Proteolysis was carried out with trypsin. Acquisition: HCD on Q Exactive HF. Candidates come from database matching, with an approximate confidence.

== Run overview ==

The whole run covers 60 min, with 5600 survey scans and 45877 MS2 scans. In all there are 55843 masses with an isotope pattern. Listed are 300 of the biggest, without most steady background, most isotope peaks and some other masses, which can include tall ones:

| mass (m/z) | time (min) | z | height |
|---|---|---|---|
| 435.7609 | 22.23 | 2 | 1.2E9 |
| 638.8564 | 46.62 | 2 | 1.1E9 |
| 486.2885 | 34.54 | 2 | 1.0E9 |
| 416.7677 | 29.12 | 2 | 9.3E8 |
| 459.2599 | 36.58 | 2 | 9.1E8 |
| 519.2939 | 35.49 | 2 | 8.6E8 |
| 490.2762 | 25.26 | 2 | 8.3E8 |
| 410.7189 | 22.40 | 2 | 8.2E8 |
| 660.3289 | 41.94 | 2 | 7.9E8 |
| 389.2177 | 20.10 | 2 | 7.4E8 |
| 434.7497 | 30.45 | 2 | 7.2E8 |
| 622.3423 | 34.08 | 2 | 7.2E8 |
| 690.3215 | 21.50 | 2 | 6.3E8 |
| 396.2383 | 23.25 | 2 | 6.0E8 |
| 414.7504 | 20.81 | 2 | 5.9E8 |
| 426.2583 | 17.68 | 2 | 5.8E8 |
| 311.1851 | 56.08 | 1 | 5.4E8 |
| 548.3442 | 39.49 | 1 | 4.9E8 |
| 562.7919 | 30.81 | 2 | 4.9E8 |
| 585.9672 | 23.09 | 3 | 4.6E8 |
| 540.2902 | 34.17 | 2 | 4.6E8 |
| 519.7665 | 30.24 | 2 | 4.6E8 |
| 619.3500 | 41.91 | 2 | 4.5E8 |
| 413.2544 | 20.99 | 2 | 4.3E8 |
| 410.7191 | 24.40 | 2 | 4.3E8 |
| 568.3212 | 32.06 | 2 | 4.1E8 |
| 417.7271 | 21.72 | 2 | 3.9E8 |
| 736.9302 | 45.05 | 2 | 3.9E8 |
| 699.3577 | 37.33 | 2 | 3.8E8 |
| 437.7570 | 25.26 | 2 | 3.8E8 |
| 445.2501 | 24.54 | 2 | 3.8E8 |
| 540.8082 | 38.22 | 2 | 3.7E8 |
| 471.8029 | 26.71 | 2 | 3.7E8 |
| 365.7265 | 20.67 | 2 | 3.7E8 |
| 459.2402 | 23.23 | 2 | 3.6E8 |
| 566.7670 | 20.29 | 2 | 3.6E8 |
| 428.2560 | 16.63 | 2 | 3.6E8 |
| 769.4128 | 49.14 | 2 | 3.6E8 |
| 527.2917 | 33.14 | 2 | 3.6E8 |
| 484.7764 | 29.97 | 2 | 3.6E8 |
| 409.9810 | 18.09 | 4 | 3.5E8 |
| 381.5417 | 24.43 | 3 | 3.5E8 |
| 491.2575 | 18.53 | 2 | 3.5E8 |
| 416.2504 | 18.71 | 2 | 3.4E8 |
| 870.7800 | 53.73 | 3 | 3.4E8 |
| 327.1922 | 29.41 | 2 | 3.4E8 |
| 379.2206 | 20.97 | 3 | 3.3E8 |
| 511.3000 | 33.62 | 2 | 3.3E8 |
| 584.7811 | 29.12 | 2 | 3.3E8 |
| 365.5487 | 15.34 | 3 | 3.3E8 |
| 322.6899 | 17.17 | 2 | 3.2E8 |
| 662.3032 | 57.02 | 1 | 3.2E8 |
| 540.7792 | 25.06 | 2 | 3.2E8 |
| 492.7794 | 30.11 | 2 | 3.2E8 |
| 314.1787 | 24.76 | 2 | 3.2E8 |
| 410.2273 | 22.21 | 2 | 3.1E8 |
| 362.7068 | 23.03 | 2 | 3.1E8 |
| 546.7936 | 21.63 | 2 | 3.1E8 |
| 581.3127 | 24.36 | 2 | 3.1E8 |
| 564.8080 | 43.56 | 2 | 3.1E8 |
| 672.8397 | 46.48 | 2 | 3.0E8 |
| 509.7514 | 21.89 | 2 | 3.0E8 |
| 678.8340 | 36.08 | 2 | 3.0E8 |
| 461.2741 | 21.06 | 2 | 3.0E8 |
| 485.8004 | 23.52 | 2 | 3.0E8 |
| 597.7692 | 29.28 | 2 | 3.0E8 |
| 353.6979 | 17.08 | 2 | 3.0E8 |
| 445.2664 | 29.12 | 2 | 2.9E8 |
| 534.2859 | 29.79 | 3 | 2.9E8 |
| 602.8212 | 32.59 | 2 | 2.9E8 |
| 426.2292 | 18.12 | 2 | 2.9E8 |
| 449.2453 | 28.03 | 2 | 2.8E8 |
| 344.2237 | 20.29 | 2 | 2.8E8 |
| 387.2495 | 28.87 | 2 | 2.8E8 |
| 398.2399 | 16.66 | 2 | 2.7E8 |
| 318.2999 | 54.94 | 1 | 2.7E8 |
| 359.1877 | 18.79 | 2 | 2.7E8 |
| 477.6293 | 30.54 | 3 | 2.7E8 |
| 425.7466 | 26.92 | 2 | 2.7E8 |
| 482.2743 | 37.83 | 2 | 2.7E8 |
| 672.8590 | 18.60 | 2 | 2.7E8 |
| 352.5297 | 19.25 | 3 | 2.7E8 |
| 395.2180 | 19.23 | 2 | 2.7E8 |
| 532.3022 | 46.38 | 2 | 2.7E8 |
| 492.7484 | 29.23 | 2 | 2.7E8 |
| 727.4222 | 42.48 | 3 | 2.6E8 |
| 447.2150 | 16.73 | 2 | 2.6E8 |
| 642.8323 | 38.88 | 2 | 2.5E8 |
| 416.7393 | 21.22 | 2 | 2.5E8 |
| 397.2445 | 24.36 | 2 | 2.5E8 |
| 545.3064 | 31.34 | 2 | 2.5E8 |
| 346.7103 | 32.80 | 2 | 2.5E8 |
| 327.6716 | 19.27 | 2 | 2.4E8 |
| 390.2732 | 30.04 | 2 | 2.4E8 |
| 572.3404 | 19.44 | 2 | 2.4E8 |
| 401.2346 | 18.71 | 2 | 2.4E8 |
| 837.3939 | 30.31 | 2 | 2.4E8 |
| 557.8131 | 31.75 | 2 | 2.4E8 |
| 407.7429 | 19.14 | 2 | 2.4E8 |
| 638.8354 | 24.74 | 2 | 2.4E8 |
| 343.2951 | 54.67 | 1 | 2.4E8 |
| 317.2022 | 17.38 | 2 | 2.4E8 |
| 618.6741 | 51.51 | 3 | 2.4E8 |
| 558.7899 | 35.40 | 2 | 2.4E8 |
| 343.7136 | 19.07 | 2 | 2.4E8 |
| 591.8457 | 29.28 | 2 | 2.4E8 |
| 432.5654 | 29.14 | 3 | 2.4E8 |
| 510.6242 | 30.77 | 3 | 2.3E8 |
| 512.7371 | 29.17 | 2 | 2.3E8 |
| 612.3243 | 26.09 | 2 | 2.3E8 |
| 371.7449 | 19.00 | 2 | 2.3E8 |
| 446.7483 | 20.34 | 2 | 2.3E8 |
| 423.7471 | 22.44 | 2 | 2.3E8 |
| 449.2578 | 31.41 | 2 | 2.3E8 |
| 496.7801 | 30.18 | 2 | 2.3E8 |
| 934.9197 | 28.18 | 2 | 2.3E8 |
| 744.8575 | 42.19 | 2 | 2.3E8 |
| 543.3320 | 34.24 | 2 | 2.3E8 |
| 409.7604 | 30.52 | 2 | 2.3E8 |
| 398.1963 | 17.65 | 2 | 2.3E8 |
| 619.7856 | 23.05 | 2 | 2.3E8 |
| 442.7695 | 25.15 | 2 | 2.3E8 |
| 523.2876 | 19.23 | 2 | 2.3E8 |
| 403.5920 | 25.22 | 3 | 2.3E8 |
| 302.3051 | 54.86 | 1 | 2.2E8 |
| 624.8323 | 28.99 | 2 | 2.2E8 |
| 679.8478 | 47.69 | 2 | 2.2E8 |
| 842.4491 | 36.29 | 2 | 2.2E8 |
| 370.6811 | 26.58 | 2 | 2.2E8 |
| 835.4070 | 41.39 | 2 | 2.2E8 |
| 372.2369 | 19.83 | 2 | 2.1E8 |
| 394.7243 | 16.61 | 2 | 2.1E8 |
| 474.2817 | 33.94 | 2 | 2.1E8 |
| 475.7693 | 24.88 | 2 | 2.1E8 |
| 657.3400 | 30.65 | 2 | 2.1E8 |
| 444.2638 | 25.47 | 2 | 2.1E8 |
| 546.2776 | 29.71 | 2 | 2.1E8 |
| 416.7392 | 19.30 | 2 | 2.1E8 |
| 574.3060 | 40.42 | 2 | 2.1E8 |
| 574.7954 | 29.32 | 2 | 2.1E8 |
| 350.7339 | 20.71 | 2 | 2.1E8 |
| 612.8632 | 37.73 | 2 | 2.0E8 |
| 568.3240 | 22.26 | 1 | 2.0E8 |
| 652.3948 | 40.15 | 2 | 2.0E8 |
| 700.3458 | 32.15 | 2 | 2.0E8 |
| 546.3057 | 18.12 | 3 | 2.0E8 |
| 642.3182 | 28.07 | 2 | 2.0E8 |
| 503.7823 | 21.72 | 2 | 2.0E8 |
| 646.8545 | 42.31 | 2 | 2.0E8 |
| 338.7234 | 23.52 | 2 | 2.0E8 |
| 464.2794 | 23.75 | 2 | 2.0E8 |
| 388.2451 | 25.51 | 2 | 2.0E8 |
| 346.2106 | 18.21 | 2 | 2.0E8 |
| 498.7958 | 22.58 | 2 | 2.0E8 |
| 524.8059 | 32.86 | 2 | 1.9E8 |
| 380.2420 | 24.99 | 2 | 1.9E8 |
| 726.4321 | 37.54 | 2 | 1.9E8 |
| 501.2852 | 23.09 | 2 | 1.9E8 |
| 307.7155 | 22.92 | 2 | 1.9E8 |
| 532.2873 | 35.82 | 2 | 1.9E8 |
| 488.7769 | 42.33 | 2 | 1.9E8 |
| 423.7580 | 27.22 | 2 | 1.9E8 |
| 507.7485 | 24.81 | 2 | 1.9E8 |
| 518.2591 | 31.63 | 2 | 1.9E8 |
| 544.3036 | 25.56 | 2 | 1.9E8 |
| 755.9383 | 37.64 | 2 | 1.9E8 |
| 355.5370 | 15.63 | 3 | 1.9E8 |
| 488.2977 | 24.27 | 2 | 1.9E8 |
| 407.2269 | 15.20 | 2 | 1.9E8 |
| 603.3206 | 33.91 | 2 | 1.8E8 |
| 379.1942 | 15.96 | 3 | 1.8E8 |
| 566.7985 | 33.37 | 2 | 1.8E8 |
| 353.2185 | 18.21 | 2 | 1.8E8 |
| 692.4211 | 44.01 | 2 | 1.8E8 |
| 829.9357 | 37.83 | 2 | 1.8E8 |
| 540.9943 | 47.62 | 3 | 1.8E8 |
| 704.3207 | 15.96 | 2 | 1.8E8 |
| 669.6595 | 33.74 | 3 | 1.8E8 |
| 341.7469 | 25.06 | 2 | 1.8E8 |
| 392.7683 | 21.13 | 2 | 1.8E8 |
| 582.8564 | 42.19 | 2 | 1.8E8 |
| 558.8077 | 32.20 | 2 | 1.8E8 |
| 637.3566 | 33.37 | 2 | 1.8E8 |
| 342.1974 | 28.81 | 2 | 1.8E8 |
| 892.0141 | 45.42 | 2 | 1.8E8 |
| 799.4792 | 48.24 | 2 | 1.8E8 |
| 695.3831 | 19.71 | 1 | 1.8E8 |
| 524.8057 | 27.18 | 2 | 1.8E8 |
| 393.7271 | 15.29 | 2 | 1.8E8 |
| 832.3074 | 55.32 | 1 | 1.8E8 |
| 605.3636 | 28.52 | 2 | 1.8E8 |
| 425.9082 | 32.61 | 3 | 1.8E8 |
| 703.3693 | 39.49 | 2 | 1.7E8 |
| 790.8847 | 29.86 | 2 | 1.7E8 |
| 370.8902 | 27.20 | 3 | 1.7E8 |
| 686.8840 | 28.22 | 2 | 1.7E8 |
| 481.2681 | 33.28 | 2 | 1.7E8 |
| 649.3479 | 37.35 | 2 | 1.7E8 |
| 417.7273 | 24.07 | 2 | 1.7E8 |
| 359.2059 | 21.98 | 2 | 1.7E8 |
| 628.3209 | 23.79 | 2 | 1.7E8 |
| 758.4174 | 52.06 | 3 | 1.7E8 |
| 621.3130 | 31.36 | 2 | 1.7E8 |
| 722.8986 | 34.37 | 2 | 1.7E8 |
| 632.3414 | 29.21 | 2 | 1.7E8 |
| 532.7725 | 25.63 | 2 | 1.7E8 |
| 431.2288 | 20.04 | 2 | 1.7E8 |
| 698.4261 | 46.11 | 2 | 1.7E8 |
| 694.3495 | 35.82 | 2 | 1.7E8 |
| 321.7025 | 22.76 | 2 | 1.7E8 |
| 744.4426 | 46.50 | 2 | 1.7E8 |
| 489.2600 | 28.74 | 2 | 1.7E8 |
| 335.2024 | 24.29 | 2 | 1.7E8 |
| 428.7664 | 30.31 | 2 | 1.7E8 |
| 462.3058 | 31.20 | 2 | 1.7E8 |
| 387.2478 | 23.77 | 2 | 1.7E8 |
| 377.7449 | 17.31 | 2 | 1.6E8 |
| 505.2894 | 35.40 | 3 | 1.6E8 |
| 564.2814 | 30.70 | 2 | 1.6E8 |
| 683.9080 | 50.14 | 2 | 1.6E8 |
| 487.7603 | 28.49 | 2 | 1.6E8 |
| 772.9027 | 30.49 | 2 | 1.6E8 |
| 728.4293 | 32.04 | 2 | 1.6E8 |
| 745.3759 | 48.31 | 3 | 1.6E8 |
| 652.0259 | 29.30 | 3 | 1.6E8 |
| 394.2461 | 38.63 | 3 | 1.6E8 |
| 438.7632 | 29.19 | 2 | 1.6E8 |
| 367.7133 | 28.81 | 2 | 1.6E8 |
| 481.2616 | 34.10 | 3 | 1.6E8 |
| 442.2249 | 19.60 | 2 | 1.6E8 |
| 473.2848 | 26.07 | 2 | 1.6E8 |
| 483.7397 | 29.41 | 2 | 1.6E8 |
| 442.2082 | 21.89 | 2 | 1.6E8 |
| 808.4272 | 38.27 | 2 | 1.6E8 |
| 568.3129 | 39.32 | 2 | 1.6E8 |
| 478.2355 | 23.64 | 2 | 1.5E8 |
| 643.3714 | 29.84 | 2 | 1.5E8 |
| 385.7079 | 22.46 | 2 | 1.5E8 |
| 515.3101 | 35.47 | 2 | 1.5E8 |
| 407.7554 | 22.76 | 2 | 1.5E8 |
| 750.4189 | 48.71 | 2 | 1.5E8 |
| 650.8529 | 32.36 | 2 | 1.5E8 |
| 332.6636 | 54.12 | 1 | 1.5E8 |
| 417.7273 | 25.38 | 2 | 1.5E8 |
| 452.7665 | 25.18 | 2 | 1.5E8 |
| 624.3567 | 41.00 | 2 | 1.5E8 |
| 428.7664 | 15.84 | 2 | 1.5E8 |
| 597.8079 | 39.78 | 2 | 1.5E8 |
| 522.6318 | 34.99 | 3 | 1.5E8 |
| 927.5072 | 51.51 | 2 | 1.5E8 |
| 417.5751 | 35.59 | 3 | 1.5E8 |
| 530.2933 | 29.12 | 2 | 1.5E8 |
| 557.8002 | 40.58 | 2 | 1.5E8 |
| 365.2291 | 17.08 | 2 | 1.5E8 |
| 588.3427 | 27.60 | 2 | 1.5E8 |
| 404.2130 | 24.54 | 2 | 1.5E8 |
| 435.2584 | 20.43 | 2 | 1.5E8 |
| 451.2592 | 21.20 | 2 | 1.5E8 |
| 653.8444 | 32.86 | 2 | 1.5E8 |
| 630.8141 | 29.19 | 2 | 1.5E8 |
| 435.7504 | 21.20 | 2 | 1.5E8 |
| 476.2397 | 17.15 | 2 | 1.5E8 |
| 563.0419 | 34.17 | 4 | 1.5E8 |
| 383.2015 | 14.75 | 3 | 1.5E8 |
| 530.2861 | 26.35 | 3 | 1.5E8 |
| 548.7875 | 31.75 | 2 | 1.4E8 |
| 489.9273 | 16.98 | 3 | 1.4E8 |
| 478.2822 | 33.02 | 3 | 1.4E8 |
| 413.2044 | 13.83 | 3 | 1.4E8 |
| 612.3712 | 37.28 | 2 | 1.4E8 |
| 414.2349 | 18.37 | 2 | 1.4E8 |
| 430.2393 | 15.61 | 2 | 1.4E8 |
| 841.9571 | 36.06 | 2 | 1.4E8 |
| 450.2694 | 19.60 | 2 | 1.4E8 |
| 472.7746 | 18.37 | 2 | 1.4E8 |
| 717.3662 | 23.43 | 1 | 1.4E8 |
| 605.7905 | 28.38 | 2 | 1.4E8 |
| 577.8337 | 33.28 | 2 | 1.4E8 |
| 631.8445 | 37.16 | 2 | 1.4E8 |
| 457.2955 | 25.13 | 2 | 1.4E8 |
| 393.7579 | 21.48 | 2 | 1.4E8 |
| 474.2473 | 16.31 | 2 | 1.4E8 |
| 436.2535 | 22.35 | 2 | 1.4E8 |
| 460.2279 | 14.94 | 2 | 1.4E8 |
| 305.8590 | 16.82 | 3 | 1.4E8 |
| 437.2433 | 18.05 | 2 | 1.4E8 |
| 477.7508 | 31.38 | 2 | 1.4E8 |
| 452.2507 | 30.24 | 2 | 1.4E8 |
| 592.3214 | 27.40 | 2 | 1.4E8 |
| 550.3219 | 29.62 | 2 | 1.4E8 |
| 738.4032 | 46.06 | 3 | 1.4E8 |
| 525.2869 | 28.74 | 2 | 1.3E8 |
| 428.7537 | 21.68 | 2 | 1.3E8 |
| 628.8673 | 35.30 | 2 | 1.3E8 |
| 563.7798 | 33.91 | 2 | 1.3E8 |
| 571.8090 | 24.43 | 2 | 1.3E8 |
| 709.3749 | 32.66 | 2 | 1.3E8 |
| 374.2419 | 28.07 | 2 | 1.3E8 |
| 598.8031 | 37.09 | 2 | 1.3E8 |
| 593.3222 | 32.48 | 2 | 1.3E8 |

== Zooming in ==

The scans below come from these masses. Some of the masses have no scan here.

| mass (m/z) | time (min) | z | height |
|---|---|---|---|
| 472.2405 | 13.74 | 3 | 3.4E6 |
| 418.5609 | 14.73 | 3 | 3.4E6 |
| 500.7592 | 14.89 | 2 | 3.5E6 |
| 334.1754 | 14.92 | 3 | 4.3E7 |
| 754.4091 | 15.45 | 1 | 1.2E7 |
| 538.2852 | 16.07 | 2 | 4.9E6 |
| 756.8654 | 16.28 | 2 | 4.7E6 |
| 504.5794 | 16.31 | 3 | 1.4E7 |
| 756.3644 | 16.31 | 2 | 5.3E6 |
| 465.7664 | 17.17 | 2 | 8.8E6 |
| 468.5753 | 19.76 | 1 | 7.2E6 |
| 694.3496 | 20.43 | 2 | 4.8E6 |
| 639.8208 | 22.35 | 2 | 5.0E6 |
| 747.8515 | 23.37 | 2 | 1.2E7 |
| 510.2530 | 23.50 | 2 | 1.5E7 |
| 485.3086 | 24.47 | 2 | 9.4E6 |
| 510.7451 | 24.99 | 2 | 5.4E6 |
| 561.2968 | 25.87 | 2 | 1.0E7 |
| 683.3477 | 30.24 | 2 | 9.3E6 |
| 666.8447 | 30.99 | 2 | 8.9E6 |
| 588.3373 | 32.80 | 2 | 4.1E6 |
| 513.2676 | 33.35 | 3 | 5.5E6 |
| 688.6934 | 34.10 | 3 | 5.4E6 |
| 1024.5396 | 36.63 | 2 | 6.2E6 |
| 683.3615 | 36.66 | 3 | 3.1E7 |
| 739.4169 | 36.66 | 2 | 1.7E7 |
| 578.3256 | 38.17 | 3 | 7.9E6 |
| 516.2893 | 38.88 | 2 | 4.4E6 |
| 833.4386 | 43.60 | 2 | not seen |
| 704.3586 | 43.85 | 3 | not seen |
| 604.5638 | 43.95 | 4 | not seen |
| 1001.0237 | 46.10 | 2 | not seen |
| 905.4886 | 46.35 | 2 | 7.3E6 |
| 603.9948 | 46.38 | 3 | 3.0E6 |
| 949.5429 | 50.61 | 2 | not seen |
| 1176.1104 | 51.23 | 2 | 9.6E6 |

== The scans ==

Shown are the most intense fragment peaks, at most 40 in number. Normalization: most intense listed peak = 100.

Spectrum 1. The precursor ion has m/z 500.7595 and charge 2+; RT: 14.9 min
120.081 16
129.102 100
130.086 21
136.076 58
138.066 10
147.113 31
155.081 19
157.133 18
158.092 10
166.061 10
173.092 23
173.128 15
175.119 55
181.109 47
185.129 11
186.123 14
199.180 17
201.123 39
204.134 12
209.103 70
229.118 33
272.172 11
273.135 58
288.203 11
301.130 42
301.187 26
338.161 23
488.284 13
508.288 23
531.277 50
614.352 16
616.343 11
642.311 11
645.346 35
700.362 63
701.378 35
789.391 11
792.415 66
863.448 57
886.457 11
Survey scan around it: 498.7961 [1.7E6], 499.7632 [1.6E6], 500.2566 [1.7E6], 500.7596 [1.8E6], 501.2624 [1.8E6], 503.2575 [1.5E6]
What it could be: {"HAFHGLYR": "confident"}
Marked peaks:
- b(2), 209.103
- y(6), 792.415
- Imm-Y, 136.076
- y(7), 863.448
- y(1), 175.119
- a(2), 181.109
- y(5), 645.346
- b(3)-H2O, 338.161
- y(4), 508.288
- Imm-F, 120.081
- y(1)-NH3, 158.092

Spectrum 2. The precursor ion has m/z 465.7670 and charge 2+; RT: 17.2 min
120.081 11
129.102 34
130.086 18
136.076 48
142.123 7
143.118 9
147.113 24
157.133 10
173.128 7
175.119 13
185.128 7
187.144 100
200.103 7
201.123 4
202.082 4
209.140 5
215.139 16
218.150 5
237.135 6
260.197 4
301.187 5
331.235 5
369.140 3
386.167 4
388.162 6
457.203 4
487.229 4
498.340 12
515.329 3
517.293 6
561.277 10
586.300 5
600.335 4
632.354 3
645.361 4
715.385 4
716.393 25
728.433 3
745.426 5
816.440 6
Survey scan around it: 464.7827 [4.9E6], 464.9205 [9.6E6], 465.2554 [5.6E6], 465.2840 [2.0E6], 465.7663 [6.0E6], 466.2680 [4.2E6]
What it could be: {"TIAQADALK": "confident"}
Marked peaks:
- a(2), 187.144
- y(1)-H2O, 129.102
- y(7), 716.393
- y(1), 147.113
- y(1)-NH3, 130.086
- b(2), 215.139
- int. IA-CO, 157.133
- int. IA, 185.128
- int. AQ, 200.103
- y(5), 517.293
- y(3), 331.235
- int. AQAD, 386.167
- y(2), 260.197
- y(6), 645.361

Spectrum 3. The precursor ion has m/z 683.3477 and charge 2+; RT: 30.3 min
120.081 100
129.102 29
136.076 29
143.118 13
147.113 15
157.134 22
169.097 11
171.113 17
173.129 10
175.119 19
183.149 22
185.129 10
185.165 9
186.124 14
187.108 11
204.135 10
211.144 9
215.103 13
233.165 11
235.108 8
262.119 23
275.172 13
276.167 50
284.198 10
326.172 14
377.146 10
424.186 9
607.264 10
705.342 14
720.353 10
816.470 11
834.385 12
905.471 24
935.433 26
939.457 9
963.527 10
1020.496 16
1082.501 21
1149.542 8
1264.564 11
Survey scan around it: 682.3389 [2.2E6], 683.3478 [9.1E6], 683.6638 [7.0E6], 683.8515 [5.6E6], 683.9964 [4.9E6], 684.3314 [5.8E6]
What it could be: {"IGIFTESEDVAGK": "confident"}
Marked peaks:
- Imm-F, 120.081
- y(1)-H2O, 129.102
- y(9), 935.433
- y(10), 1082.501
- b(2), 171.113
- y(1), 147.113
- y(7), 705.342
- y(2)-H2O, 186.124
- a(2), 143.118
- y(3), 275.172
- y(8), 834.385
- y(2)-NH3, 187.108
- b(3), 284.198
- y(2), 204.135

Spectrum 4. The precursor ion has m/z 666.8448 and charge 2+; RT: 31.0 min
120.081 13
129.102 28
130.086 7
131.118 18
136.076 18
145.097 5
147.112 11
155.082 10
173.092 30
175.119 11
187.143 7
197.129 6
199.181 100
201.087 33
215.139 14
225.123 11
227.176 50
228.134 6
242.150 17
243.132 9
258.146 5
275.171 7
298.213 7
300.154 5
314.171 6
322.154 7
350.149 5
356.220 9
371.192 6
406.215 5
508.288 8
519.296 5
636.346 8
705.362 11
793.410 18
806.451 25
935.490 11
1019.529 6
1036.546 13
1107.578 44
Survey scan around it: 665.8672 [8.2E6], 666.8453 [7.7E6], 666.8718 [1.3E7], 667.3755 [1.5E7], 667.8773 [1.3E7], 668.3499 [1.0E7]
What it could be: {"AEINTVADLMQK": "confident"}
Marked peaks:
- b(2), 201.087
- a(2), 173.092
- y(1)-H2O, 129.102
- y(1), 147.112
- y(6), 705.362
- y(2), 275.171
- y(1)-NH3, 130.086
- y(9), 1019.529
- b(3), 314.171
- int. ADL, 300.154
- y(3), 406.215
- y(2)-NH3, 258.146
- y(4), 519.296
Likely interfering peptide: IIATEGIQGLYR (2+), giving y(1) 175.119, b(2) 227.176, b(3) 298.213, y(4) 508.288, y(5) 636.346, y(7) 806.451, y(8) 935.490, y(9) 1036.546, y(10) 1107.578

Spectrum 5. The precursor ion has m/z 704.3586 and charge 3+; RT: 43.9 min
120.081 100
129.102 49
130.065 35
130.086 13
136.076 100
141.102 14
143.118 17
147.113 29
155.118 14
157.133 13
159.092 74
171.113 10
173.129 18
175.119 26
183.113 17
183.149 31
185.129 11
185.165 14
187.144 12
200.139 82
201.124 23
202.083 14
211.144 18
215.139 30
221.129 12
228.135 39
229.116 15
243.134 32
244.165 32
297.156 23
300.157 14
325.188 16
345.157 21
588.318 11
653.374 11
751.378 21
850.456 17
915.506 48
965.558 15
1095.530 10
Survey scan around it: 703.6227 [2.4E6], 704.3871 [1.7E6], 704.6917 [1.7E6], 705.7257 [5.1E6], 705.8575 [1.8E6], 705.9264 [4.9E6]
What it could be: {"NISLPINTYNMVYWGTPK": "probable"}
Marked peaks:
- Imm-Y, 136.076
- a(2), 200.139
- Imm-W, 159.092
- y(1)-H2O, 129.102
- b(2), 228.135
- y(2), 244.165
- int. LP-CO, 183.149
- y(1), 147.113
- int. IS, 201.124
- b(3)-H2O, 297.156
- y(6), 751.378
- int. NMV, 345.157
- int. LP, 211.144
- int. IS-CO, 173.129
- int. IS-H2O, 183.113
- int. PIN, 325.188
- y(1)-NH3, 130.086
- y(5), 588.318
- y(9), 1095.530

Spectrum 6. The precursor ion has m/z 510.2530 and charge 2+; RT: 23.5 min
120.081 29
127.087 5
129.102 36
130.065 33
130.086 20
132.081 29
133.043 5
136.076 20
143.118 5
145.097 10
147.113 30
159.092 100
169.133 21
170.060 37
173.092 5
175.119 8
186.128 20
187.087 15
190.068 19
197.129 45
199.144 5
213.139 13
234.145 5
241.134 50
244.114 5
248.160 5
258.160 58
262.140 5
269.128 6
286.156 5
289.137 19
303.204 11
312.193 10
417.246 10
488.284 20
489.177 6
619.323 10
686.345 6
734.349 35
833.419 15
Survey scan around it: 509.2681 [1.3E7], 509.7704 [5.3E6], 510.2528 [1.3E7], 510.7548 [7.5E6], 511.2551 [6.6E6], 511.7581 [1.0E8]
What it could be: {"WVDMANGVK": "confident"}
Marked peaks:
- Imm-W, 159.092
- a(2), 258.160
- y(1)-H2O, 129.102
- y(7), 734.349
- y(1), 147.113
- y(1)-NH3, 130.086
- y(5), 488.284
- y(8), 833.419
- y(3), 303.204
- y(4), 417.246
- y(6), 619.323
- b(2), 286.156

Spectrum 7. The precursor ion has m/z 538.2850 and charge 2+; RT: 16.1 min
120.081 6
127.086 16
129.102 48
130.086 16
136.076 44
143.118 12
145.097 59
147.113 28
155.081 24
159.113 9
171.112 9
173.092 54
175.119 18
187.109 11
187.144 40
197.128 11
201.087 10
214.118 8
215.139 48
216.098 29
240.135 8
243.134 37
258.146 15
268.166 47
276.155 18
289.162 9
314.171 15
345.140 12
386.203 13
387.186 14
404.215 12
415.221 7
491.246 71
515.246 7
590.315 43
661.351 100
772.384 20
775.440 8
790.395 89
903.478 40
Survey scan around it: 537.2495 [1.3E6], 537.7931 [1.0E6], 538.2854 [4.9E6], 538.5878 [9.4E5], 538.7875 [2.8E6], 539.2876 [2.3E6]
What it could be: {"ATLEAVSQEK": "confident"}
Marked peaks:
- y(6), 661.351
- y(7), 790.395
- y(4), 491.246
- a(2), 145.097
- b(2), 173.092
- y(1)-H2O, 129.102
- int. TL, 215.139
- b(3)-H2O, 268.166
- y(5), 590.315
- y(8), 903.478
- int. TL-CO, 187.144
- int. LE, 243.134
- int. SQ, 216.098
- y(1), 147.113
- b(2)-H2O, 155.081
- y(7)-H2O, 772.384
- y(2), 276.155
- y(1)-NH3, 130.086
- int. LEA, 314.171
- y(2)-H2O, 258.146
- y(3)-NH3, 387.186
- y(3)-H2O, 386.203
- int. SQE, 345.140
- y(3), 404.215
- int. AV-CO, 143.118
- int. TL-H2O, 197.128
- int. VS, 187.109
- int. EA, 201.087
- int. VS-CO, 159.113
- int. AV, 171.112
- b(4), 415.221

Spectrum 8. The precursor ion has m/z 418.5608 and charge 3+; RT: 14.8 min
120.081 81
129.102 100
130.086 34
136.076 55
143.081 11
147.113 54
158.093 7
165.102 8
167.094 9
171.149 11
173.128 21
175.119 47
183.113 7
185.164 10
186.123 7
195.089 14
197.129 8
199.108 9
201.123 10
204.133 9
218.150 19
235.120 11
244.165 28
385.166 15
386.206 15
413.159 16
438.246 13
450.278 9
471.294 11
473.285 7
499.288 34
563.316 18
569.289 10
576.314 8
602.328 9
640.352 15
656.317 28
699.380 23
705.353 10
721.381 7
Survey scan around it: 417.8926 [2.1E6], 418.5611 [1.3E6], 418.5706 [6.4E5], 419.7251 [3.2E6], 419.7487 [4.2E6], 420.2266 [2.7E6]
What it could be: {"KGEALVSMGHPK": "confident"}
Marked peaks:
- y(1)-H2O, 129.102
- y(1), 147.113
- b(5), 499.288
- y(1)-NH3, 130.086
- y(2), 244.165
- y(6), 656.317
- int. SMGH, 413.159
- b(4), 386.206
- y(4), 438.246
- a(5), 471.294
- y(5), 569.289
- b(2), 186.123

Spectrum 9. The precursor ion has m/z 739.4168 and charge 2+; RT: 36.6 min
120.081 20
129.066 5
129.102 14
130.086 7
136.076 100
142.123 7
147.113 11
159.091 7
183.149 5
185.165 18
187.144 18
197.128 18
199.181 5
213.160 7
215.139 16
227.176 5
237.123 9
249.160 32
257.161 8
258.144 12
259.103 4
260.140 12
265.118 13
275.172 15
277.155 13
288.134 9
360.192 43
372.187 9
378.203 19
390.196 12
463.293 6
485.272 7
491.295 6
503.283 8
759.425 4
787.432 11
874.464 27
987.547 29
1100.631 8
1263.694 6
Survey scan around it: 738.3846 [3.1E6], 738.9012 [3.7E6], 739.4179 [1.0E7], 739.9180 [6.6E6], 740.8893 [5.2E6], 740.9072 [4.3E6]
What it could be: {"ITYILSGNLLDQK": "confident"}
Marked peaks:
- Imm-Y, 136.076
- b(3)-H2O, 360.192
- int. YI-CO, 249.160
- y(9), 987.547
- y(8), 874.464
- b(3), 378.203
- b(2)-H2O, 197.128
- a(2), 187.144
- b(2), 215.139
- y(2), 275.172
- y(1)-H2O, 129.102
- int. YI, 277.155
- int. TY, 265.118
- y(3), 390.196
- y(2)-NH3, 258.144
- y(1), 147.113
- y(7), 787.432
- int. TY-CO, 237.123
- y(3)-H2O, 372.187
- y(2)-H2O, 257.161
- y(10), 1100.631
- y(4), 503.283
- y(4)-H2O, 485.272
- y(1)-NH3, 130.086
- y(11), 1263.694
- int. IL, 227.176
- int. IL-CO, 199.181
- int. SGN, 259.103

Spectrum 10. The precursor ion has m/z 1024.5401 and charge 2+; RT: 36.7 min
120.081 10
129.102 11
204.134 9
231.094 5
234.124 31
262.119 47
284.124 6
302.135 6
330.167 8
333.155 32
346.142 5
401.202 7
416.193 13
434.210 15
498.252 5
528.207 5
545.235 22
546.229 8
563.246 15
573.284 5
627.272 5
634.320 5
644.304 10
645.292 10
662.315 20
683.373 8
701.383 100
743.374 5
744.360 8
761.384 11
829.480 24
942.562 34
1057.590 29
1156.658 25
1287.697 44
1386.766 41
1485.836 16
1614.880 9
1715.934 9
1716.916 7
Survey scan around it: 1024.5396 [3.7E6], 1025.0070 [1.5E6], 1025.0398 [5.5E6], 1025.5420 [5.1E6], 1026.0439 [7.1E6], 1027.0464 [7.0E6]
What it could be: {"NFATEVVMVDIKPGLTEGK": "confident"}
Marked peaks:
- y(7), 701.383
- b(2), 262.119
- y(12), 1287.697
- y(13), 1386.766
- y(9), 942.562
- b(3), 333.155
- a(2), 234.124
- y(10), 1057.590
- y(11), 1156.658
- y(8), 829.480
- b(5)-H2O, 545.235
- b(6), 662.315
- y(14), 1485.836
- b(5), 563.246
- b(4)-H2O, 416.193
- y(1)-H2O, 129.102
- b(7), 761.384
- b(6)-NH3, 645.292
- b(6)-H2O, 644.304
- Imm-F, 120.081
- y(2), 204.134
- y(7)-H2O, 683.373
- int. TEV, 330.167
- b(7)-NH3, 744.360
- int. ATEV, 401.202
- int. ATE-H2O, 284.124
- int. ATE, 302.135
- int. MVD, 346.142
- b(7)-H2O, 743.374
- a(6), 634.320

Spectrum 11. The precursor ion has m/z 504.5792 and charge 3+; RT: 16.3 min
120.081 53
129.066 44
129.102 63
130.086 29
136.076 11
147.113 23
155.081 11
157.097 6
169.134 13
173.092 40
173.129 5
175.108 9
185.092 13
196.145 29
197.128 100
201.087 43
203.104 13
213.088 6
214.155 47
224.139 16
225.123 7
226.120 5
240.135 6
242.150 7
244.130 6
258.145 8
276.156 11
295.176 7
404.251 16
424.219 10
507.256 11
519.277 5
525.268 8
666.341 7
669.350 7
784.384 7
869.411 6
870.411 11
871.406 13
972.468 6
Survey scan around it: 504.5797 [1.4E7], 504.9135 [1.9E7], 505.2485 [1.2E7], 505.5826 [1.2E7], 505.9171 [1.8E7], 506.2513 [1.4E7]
What it could be: {"QIAETTSDFDKEK": "confident"}
Marked peaks:
- y(1)-H2O, 129.102
- Imm-F, 120.081
- a(2), 214.155
- y(1)-NH3, 130.086
- y(1), 147.113
- y(3), 404.251
- b(2)-H2O, 224.139
- y(2), 276.156
- b(4)-H2O, 424.219
- y(2)-H2O, 258.145
- b(5)-H2O, 525.268
- b(2)-NH3, 225.123
- y(5), 666.341
- b(2), 242.150
- b(3)-H2O, 295.176
- y(4), 519.277

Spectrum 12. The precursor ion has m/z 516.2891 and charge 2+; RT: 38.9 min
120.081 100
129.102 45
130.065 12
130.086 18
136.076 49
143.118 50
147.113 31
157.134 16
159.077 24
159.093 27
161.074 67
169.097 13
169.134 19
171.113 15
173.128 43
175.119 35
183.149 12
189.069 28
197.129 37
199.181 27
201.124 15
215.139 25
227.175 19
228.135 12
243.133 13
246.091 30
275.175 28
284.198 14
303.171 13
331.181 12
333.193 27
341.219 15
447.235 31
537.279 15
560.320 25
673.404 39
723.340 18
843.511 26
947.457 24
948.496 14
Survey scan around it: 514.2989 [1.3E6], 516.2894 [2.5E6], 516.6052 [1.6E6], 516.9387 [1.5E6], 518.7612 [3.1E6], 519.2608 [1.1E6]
What it could be: {"GMGILLNWK": "confident"}
Marked peaks:
- a(2), 161.074
- y(1)-H2O, 129.102
- y(5), 673.404
- y(1), 147.113
- y(3), 447.235
- b(3), 246.091
- b(2), 189.069
- y(2), 333.193
- Imm-W, 159.093
- y(7), 843.511
- y(4), 560.320
- y(1)-NH3, 130.086
- int. LLN, 341.219
- int. GIL, 284.198

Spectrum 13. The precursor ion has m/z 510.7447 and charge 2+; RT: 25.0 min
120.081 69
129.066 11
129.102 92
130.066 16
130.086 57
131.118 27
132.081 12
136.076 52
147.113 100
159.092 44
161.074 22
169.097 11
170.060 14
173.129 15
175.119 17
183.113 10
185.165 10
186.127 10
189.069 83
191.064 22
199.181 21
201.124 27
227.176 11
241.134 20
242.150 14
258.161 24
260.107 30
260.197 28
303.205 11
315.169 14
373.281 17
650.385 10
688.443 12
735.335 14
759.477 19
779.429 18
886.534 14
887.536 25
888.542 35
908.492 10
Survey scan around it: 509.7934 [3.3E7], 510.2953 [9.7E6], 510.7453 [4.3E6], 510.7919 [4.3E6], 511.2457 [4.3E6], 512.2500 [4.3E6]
Relative to scan 6, the neutral mass is about 0.98 Da heavier. The peaks in common include scan 6's y(1) and y(3). Moved by the same mass: that scan's y(7) to 735.335.
What it could be: {"WVDMAN(+0.98)GVK": "possible"}
Marked peaks:
- y(1), 147.113
- y(1)-H2O, 129.102
- y(1)-NH3, 130.086
- Imm-W, 159.092
- a(2), 258.161
- y(7), 735.335
- y(3), 303.205

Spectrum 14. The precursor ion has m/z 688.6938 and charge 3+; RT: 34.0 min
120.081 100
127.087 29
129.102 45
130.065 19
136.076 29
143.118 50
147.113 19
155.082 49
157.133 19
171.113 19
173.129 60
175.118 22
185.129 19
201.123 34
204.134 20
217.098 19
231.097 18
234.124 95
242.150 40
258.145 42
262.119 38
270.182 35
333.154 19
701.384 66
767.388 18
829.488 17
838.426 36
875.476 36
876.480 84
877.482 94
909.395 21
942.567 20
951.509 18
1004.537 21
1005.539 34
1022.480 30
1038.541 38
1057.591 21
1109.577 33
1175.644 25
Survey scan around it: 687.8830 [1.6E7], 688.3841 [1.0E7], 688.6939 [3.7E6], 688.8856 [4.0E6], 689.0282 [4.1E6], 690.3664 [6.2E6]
Against scan 10, this peptide measures about 15.99 Da heavier. Recurring here: that scan's b(2), b(3), y(2), y(7), y(9) and y(10).
What it could be: {"NFATEVVM(+15.99)VDIKPGLTEGK": "probable"}
Marked peaks:
- Imm-F, 120.081
- a(2), 234.124
- y(7), 701.384
- y(1)-H2O, 129.102
- b(2), 262.119
- y(10), 1057.591
- y(9), 942.567
- y(2), 204.134
- y(1), 147.113
- b(3), 333.154

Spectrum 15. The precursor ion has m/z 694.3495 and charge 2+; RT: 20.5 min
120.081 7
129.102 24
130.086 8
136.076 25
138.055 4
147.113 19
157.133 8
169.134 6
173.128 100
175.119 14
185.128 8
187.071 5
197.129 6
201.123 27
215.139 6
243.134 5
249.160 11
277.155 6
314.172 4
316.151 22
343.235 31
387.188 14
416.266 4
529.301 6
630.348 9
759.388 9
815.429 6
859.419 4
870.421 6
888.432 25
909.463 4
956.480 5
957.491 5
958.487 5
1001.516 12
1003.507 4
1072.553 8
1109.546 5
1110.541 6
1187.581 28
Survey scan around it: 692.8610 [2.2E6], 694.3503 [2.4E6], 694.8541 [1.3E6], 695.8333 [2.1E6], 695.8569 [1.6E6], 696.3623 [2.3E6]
What it could be: {"TVDAIEETGEPVK": "confident"}
Marked peaks:
- a(2), 173.128
- y(3), 343.235
- y(11), 1187.581
- b(2), 201.123
- y(8), 888.432
- y(1)-H2O, 129.102
- b(3), 316.151
- y(1), 147.113
- b(4), 387.188
- y(9), 1001.516
- y(7), 759.388
- y(6), 630.348
- int. AI-CO, 157.133
- y(10), 1072.553
- int. AI, 185.128
- y(1)-NH3, 130.086
- y(5), 529.301
- int. PV-CO, 169.134
- y(8)-H2O, 870.421
- int. IE-CO, 215.139
- int. PV, 197.129
- int. IE, 243.134
- int. DA, 187.071
- int. AIE, 314.172

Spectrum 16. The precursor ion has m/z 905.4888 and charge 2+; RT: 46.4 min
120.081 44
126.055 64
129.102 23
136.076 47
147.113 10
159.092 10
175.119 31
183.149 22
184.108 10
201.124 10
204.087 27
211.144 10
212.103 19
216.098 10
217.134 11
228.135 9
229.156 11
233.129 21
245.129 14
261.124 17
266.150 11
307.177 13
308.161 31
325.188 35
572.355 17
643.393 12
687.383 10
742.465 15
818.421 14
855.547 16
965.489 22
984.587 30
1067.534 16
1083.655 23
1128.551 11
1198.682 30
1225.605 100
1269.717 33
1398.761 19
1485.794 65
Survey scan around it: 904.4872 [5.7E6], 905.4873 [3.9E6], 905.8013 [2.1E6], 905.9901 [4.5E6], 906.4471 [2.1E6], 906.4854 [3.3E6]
What it could be: {"NPISEADVEIVQNLLR": "confident"}
Marked peaks:
- y(13), 1485.794
- b(3), 325.188
- y(11), 1269.717
- y(1), 175.119
- b(3)-NH3, 308.161
- y(8), 984.587
- y(10), 1198.682
- y(9), 1083.655
- int. PI-CO, 183.149
- y(12), 1398.761
- b(2), 212.103
- y(7), 855.547
- y(6), 742.465
- b(3)-H2O, 307.177
- y(5), 643.393
- int. PI, 211.144
- a(2), 184.108
- int. IS, 201.124
- int. VQ, 228.135

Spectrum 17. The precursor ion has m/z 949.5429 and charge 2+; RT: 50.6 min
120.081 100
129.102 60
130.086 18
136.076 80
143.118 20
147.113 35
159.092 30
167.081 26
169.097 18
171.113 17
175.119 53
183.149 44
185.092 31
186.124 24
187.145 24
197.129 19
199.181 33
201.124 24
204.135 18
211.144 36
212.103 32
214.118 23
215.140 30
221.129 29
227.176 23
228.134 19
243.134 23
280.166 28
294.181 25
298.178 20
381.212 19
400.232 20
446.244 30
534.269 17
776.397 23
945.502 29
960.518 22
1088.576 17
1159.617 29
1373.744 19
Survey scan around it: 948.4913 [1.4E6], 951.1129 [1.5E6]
What it could be: unknown

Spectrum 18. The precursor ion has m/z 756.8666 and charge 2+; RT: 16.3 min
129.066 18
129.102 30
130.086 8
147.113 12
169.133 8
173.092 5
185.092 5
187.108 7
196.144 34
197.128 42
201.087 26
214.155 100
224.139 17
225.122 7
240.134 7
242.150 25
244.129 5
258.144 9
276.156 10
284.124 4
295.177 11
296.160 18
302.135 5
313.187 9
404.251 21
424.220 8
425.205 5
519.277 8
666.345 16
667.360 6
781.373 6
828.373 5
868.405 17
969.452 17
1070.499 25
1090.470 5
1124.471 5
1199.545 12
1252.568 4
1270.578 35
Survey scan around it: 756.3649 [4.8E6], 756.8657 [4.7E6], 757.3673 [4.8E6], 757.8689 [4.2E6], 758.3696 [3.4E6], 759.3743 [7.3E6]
What it could be: {"QIAETTSDFDKEK selected as M+1": "confident"}
Marked peaks:
- a(2), 214.155
- y(11), 1270.578
- y(1)-H2O, 129.102
- int. AE, 201.087
- b(2), 242.150
- y(9), 1070.499
- y(3), 404.251
- b(3)-NH3, 296.160
- y(8), 969.452
- b(2)-H2O, 224.139
- y(7), 868.405
- y(5), 666.345
- y(10), 1199.545
- y(1), 147.113
- b(3)-H2O, 295.177
- y(2), 276.156
- y(2)-H2O, 258.144
- b(3), 313.187
- y(4), 519.277
- b(4)-H2O, 424.220
- y(1)-NH3, 130.086
- b(2)-NH3, 225.122
- y(6), 781.373
- int. AET, 302.135
- b(10)-H2O, 1090.470
- b(4)-NH3, 425.205
- int. AE-CO, 173.092
- b(8)-H2O, 828.373
- int. DK, 244.129
- int. AET-H2O, 284.124
- y(11)-H2O, 1252.568

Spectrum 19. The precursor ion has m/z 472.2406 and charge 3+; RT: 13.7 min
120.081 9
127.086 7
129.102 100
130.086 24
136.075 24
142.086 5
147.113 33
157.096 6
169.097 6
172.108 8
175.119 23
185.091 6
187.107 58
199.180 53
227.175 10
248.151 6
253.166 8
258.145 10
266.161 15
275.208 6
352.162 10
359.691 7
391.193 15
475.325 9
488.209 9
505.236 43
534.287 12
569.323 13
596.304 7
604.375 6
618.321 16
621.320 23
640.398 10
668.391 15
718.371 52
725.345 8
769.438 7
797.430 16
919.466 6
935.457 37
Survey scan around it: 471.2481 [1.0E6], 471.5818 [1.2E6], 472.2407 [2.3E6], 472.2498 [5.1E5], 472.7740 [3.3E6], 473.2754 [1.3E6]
What it could be: {"DVHKPGYLNSER": "confident"}
Marked peaks:
- a(2), 187.107
- y(4), 505.236
- y(8), 935.457
- Imm-Y, 136.075
- y(1), 175.119
- y(5), 618.321
- y(3), 391.193
- b(3), 352.162
- y(4)-NH3, 488.209

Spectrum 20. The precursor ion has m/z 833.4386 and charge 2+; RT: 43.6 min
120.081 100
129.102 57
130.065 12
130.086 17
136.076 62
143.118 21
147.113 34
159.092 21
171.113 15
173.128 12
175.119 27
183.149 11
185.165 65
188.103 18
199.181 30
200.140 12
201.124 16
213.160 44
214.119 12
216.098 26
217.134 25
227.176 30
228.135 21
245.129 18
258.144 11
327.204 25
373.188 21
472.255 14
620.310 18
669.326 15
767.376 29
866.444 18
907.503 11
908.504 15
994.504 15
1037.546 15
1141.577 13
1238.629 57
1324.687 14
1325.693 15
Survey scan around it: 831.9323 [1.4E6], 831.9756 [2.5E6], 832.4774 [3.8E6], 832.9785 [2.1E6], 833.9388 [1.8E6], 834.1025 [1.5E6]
What it could be: {"IVNTPFQVFMNVEK": "confident"}
Marked peaks:
- Imm-F, 120.081
- a(2), 185.165
- y(1)-H2O, 129.102
- y(10), 1238.629
- b(2), 213.160
- y(1), 147.113
- y(6), 767.376
- int. NT, 216.098
- b(3), 327.204
- int. PF-CO, 217.134
- int. PFQ, 373.188
- int. QV, 228.135
- y(5), 620.310
- int. PF, 245.129
- y(7), 866.444
- int. NT-CO, 188.103
- y(1)-NH3, 130.086
- y(8), 994.504
- int. PFQV, 472.255
- y(9), 1141.577
- int. VN, 214.119
- int. QV-CO, 200.140
- y(2)-H2O, 258.144

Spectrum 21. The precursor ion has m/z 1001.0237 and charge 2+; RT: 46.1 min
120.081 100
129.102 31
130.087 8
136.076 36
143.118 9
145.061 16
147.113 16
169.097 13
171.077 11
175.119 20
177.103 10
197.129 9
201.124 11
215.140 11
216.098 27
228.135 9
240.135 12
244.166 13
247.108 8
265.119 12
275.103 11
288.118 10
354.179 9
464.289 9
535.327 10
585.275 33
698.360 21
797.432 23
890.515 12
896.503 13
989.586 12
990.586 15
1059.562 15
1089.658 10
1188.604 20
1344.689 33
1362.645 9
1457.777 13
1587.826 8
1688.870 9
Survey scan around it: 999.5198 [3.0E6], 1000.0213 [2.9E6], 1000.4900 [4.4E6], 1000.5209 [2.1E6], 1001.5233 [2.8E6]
What it could be: {"EYGFEGNLVVGANIAGFLK selected as M+3": "probable"}
Marked peaks:
- Imm-F, 120.081
- Imm-Y, 136.076
- y(1)-H2O, 129.102
- y(1), 147.113
- y(10) 13C, 990.586
- y(9), 890.515
- y(10), 989.586
- a(2), 265.119
- b(2)-H2O, 275.103
- y(5), 535.327
- y(4), 464.289
- int. VGA, 228.135
- y(1)-NH3, 130.087

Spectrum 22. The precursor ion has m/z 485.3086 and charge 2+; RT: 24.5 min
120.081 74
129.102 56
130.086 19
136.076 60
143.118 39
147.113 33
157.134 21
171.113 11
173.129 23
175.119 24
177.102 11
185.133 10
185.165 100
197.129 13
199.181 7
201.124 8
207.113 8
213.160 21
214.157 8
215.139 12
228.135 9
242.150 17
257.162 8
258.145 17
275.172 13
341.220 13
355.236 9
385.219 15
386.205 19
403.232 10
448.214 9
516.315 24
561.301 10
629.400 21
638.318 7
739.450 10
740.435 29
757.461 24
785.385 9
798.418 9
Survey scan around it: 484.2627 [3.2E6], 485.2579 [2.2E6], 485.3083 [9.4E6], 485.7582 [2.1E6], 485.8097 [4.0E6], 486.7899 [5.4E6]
What it could be: {"LVQLLQQK": "confident"}
Marked peaks:
- a(2), 185.165
- y(1)-H2O, 129.102
- y(1), 147.113
- y(6)-NH3, 740.435
- y(6), 757.461
- y(4), 516.315
- b(2), 213.160
- y(5), 629.400
- y(3)-NH3, 386.205
- y(1)-NH3, 130.086
- int. QL, 242.150
- y(2)-NH3, 258.145
- y(3)-H2O, 385.219
- y(2), 275.172
- b(3), 341.220
- y(3), 403.232
- int. VQ, 228.135
- int. QLL, 355.236
- int. QL-CO, 214.157
- y(2)-H2O, 257.162

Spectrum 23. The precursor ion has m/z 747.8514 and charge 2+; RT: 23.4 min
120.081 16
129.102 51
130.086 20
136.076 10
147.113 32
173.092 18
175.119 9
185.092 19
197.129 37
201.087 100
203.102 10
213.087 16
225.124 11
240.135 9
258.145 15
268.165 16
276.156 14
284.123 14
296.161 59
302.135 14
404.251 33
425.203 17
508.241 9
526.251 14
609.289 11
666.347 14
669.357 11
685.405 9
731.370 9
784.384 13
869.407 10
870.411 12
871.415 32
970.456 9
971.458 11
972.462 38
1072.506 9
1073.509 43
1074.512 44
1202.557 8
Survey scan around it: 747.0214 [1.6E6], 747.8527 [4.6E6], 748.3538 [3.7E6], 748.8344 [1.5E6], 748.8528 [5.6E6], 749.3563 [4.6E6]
Relative to scan 11, the neutral mass is about 17.03 Da lighter. Shared peaks include scan 11's y(1), y(2), y(3) and y(5). Moved by the same mass: scan 11's b(2) to 225.124.
What it could be: {"(-17.03)-QIAETTSDFDKEK": "confident"}
Marked peaks:
- b(3), 296.161
- y(1)-H2O, 129.102
- a(2), 197.129
- y(3), 404.251
- y(1), 147.113
- y(1)-NH3, 130.086
- b(4), 425.203
- Imm-F, 120.081
- a(3), 268.165
- y(2)-H2O, 258.145
- b(5), 526.251
- int. AET, 302.135
- int. AET-H2O, 284.123
- y(5), 666.347
- y(2), 276.156
- b(2), 225.124
- b(6)-H2O, 609.289
- b(5)-H2O, 508.241

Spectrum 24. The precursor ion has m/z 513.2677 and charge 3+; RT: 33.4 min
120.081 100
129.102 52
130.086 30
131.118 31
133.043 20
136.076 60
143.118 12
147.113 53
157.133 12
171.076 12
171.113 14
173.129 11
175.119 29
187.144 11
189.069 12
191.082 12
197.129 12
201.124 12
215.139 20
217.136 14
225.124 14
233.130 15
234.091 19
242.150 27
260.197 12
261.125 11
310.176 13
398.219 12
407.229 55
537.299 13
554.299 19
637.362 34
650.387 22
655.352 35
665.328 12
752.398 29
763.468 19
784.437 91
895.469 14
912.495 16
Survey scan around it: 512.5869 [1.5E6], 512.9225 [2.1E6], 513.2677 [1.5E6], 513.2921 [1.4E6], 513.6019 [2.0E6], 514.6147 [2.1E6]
What it could be: {"LFHTVGMPTFPYK": "confident"}
Marked peaks:
- Imm-F, 120.081
- Imm-Y, 136.076
- y(3), 407.229
- y(1), 147.113
- y(1)-H2O, 129.102
- b(6), 655.352
- y(1)-NH3, 130.086
- y(6), 752.398
- y(4), 554.299
- int. PY-CO, 233.130
- y(2), 310.176
- int. TV, 201.124
- b(3), 398.219
- int. GM, 189.069
- int. PY, 261.125
- int. TV-CO, 173.129

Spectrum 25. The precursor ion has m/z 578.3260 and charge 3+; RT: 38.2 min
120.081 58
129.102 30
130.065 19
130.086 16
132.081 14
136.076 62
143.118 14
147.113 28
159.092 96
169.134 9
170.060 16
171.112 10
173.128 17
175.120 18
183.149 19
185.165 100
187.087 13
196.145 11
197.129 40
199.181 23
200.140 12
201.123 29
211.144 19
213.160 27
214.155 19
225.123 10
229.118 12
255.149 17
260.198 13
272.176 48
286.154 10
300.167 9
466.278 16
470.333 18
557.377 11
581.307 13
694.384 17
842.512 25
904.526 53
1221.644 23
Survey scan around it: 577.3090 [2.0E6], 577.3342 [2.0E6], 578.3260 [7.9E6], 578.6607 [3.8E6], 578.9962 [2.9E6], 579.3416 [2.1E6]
What it could be: {"IVWIDTTPLIDKYR": "confident"}
Marked peaks:
- a(2), 185.165
- Imm-W, 159.092
- Imm-Y, 136.076
- y(7), 904.526
- int. ID-CO, 201.123
- b(2), 213.160
- y(10), 1221.644
- int. PL-CO, 183.149
- int. PL, 211.144
- y(1), 175.120
- y(5), 694.384
- y(3), 466.278
- y(4), 581.307
- int. ID, 229.118
- int. VW, 286.154

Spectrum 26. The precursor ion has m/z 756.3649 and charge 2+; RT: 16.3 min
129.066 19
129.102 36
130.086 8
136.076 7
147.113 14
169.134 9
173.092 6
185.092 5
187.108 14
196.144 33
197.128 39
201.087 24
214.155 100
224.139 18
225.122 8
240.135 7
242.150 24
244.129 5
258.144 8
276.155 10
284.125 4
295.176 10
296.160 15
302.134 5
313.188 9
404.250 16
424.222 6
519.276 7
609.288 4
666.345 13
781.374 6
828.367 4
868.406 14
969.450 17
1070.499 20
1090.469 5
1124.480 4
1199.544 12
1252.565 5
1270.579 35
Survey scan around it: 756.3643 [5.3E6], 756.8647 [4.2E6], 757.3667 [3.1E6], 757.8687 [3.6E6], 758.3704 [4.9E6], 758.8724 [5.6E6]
Same neutral mass as scan 11, in a different charge state and at about the same time. Recurring here: scan 11's b(2), y(1), y(2), y(3), y(4) and y(5).
What it could be: {"QIAETTSDFDKEK": "confident"}
Marked peaks:
- a(2), 214.155
- y(1)-H2O, 129.102
- y(11), 1270.579
- int. AE, 201.087
- b(2), 242.150
- y(9), 1070.499
- b(2)-H2O, 224.139
- y(8), 969.450
- y(3), 404.250
- b(3)-NH3, 296.160
- y(1), 147.113
- y(7), 868.406
- y(5), 666.345
- y(10), 1199.544
- b(3)-H2O, 295.176
- y(2), 276.155
- b(3), 313.188
- y(2)-H2O, 258.144
- y(1)-NH3, 130.086
- b(2)-NH3, 225.122
- y(4), 519.276
- b(4)-H2O, 424.222
- y(6), 781.374
- int. AE-CO, 173.092
- int. DK, 244.129
- y(11)-H2O, 1252.565
- int. AET, 302.134
- b(10)-H2O, 1090.469
- int. AET-H2O, 284.125
- b(8)-H2O, 828.367

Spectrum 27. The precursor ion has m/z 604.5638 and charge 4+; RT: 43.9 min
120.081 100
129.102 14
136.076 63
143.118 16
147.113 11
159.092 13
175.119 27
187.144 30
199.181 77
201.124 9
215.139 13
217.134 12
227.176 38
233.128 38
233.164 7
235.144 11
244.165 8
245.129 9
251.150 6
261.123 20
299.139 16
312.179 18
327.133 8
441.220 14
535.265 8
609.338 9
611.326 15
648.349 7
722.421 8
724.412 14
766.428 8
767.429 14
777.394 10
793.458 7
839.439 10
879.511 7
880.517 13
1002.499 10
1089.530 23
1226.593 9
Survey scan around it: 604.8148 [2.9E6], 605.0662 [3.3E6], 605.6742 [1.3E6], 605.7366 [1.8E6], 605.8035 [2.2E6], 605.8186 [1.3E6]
What it could be: {"LIFPYVDLDLHSYDLGIEHR": "confident"}
Marked peaks:
- Imm-F, 120.081
- a(2), 199.181
- Imm-Y, 136.076
- int. PY-CO, 233.128
- b(2), 227.176
- y(1), 175.119
- y(9), 1089.530
- int. PY, 261.123
- y(2), 312.179
- y(5), 611.326
- y(3), 441.220
- y(6), 724.412
- int. FP-CO, 217.134
- y(8), 1002.499
- y(7), 839.439
- y(10), 1226.593
- int. FP, 245.129
- int. LH, 251.150

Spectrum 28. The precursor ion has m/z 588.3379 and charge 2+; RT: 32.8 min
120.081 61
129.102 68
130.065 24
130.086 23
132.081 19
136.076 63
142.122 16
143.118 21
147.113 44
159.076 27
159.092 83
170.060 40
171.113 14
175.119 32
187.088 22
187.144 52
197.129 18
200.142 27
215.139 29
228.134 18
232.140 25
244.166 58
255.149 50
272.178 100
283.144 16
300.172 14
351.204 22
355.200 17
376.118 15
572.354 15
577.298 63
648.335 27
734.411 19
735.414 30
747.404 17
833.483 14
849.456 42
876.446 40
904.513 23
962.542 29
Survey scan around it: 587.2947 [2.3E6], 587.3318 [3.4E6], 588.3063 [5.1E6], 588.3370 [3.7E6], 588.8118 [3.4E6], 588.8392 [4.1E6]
What it could be: {"TGIAVTFIEPK": "confident"}
Marked peaks:
- y(1)-H2O, 129.102
- Imm-F, 120.081
- y(2), 244.166
- y(1), 147.113
- b(2), 159.076
- y(8), 904.513
- y(1)-NH3, 130.086
- y(6), 734.411
- y(3)-H2O, 355.200
- y(7), 833.483

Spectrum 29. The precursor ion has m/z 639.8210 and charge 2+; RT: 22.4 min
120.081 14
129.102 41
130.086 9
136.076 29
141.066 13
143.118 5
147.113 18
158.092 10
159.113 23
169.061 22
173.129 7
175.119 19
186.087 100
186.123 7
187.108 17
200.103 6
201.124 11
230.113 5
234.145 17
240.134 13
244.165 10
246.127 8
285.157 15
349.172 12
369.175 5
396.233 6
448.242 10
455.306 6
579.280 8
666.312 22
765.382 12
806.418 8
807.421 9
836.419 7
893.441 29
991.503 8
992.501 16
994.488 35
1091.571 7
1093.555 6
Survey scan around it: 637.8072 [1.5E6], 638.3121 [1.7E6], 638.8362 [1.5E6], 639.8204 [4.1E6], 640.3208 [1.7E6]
What it could be: {"ANVTGAVSMVDSK": "confident"}
Marked peaks:
- b(2), 186.087
- y(1)-H2O, 129.102
- y(10), 994.488
- y(9), 893.441
- int. VS-CO, 159.113
- b(2)-NH3, 169.061
- y(6), 666.312
- y(1), 147.113
- int. VS, 187.108
- y(2), 234.145
- b(3), 285.157
- y(3), 349.172
- y(7), 765.382
- int. VT, 201.124
- a(2), 158.092
- y(4), 448.242
- y(1)-NH3, 130.086
- y(5), 579.280
- int. VT-CO, 173.129
- y(8), 836.419
- y(11), 1093.555
- int. TGA, 230.113
- b(4)-NH3, 369.175

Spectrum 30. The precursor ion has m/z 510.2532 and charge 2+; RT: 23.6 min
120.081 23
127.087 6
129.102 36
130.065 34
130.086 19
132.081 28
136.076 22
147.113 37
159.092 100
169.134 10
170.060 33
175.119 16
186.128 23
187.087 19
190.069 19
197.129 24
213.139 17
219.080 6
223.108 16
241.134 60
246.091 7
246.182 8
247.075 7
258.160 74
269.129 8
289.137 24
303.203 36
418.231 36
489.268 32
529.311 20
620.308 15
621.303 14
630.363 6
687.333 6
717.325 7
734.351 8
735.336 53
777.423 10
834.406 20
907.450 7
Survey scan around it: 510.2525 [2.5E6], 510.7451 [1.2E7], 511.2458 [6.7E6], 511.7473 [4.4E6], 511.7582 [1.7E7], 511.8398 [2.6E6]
The same precursor as scan 6 and at about the same time. Shared peaks include scan 6's y(1), y(3) and y(7).
What it could be: {"WVDMANGVK": "confident"}
Marked peaks:
- Imm-W, 159.092
- a(2), 258.160
- y(1), 147.113
- y(1)-H2O, 129.102
- y(3), 303.203
- y(1)-NH3, 130.086
- y(2), 246.182
- y(7), 734.351
- y(7)-NH3, 717.325

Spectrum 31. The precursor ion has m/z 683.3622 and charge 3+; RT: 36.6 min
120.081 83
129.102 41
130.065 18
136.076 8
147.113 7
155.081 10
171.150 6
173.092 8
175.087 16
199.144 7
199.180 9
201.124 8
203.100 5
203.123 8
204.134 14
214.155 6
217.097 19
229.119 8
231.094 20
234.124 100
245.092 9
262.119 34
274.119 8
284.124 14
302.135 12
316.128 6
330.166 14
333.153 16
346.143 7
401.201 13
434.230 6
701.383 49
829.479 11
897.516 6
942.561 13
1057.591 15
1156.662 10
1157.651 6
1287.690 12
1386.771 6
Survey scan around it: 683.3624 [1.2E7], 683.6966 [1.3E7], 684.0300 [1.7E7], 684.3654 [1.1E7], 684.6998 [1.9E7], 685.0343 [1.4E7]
The same neutral mass as scan 10, at another charge and at about the same time. Recurring here: that scan's y(2), y(7), y(8), y(9), y(10), y(11), y(12) and y(13).
What it could be: {"NFATEVVMVDIKPGLTEGK": "confident"}
Marked peaks:
- a(2), 234.124
- Imm-F, 120.081
- y(7), 701.383
- y(1)-H2O, 129.102
- b(2), 262.119
- b(3), 333.153
- y(10), 1057.591
- y(2), 204.134
- int. TEV, 330.166
- int. ATE-H2O, 284.124
- y(9), 942.561
- int. ATEV, 401.201
- int. ATE, 302.135
- y(12), 1287.690
- y(8), 829.479
- y(11), 1156.662
- int. PG, 155.081
- b(2)-NH3, 245.092
- int. EV-CO, 201.124
- int. AT, 173.092
- int. EV, 229.119
- y(1), 147.113
- int. MVD, 346.143
- int. VV, 199.144
- b(3)-NH3, 316.128
- y(13), 1386.771
- y(4), 434.230
- int. VV-CO, 171.150

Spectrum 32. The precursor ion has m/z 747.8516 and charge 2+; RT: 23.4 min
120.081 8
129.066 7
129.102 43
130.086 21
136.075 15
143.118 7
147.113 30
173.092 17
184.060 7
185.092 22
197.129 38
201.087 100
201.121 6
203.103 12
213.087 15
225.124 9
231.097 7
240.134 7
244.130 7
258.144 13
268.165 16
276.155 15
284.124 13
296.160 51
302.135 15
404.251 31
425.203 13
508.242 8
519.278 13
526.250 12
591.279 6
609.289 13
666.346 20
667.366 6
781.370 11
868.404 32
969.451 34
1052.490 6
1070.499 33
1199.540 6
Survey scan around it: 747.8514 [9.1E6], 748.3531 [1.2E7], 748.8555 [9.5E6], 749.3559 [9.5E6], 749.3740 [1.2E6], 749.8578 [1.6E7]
Same precursor as scan 23 and at about the same time. Shared peaks include scan 23's b(2), b(3), b(4), b(5), y(1), y(2), y(3) and y(5).
What it could be: {"(-17.03)-QIAETTSDFDKEK": "confident"}
Marked peaks:
- int. AE, 201.087
- b(3), 296.160
- y(1)-H2O, 129.102
- a(2), 197.129
- y(8), 969.451
- y(9), 1070.499
- y(7), 868.404
- y(3), 404.251
- y(1), 147.113
- int. TT-H2O, 185.092
- y(1)-NH3, 130.086
- y(5), 666.346
- int. AE-CO, 173.092
- a(3), 268.165
- int. AET, 302.135
- y(2), 276.155
- int. ET-H2O, 213.087
- y(2)-H2O, 258.144
- int. AET-H2O, 284.124
- b(4), 425.203
- y(4), 519.278
- b(6)-H2O, 609.289
- int. TT, 203.103
- b(5), 526.250
- y(6), 781.370
- b(2), 225.124
- Imm-F, 120.081
- b(5)-H2O, 508.242
- int. ET, 231.097
- int. DK, 244.130
- y(9)-H2O, 1052.490
- y(10), 1199.540

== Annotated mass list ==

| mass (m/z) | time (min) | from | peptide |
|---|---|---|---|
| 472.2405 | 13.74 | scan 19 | DVHKPGYLNSER |
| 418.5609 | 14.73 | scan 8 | KGEALVSMGHPK |
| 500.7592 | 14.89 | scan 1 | HAFHGLYR |
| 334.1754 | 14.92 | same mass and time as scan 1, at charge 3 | HAFHGLYR |
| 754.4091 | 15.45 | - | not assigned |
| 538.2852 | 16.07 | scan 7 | ATLEAVSQEK |
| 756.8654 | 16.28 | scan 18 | QIAETTSDFDKEK selected as M+1 |
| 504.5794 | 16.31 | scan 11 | QIAETTSDFDKEK |
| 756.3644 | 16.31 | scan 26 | QIAETTSDFDKEK |
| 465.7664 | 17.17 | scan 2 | TIAQADALK |
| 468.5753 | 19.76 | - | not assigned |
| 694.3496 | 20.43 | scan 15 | TVDAIEETGEPVK |
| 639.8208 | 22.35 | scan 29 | ANVTGAVSMVDSK |
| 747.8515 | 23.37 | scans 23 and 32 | (-17.03)-QIAETTSDFDKEK |
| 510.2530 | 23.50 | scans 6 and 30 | WVDMANGVK |
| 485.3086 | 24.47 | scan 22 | LVQLLQQK |
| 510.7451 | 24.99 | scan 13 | WVDMAN(+0.98)GVK (uncertain) |
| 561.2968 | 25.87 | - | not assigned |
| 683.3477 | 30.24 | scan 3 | IGIFTESEDVAGK |
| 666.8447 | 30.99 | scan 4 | AEINTVADLMQK |
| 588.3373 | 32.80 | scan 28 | TGIAVTFIEPK |
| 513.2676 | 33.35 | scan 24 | LFHTVGMPTFPYK |
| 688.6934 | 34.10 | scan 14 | NFATEVVM(+15.99)VDIKPGLTEGK |
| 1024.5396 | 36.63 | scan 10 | NFATEVVMVDIKPGLTEGK |
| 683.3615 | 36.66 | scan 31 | NFATEVVMVDIKPGLTEGK |
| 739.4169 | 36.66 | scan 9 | ITYILSGNLLDQK |
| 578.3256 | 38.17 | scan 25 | IVWIDTTPLIDKYR |
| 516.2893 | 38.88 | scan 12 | GMGILLNWK |
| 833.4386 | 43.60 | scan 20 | IVNTPFQVFMNVEK |
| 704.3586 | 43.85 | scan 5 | NISLPINTYNMVYWGTPK |
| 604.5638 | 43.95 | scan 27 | LIFPYVDLDLHSYDLGIEHR |
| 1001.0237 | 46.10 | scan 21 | EYGFEGNLVVGANIAGFLK selected as M+3 |
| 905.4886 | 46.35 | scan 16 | NPISEADVEIVQNLLR |
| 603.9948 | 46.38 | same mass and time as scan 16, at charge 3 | NPISEADVEIVQNLLR |
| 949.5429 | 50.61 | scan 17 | not assigned |
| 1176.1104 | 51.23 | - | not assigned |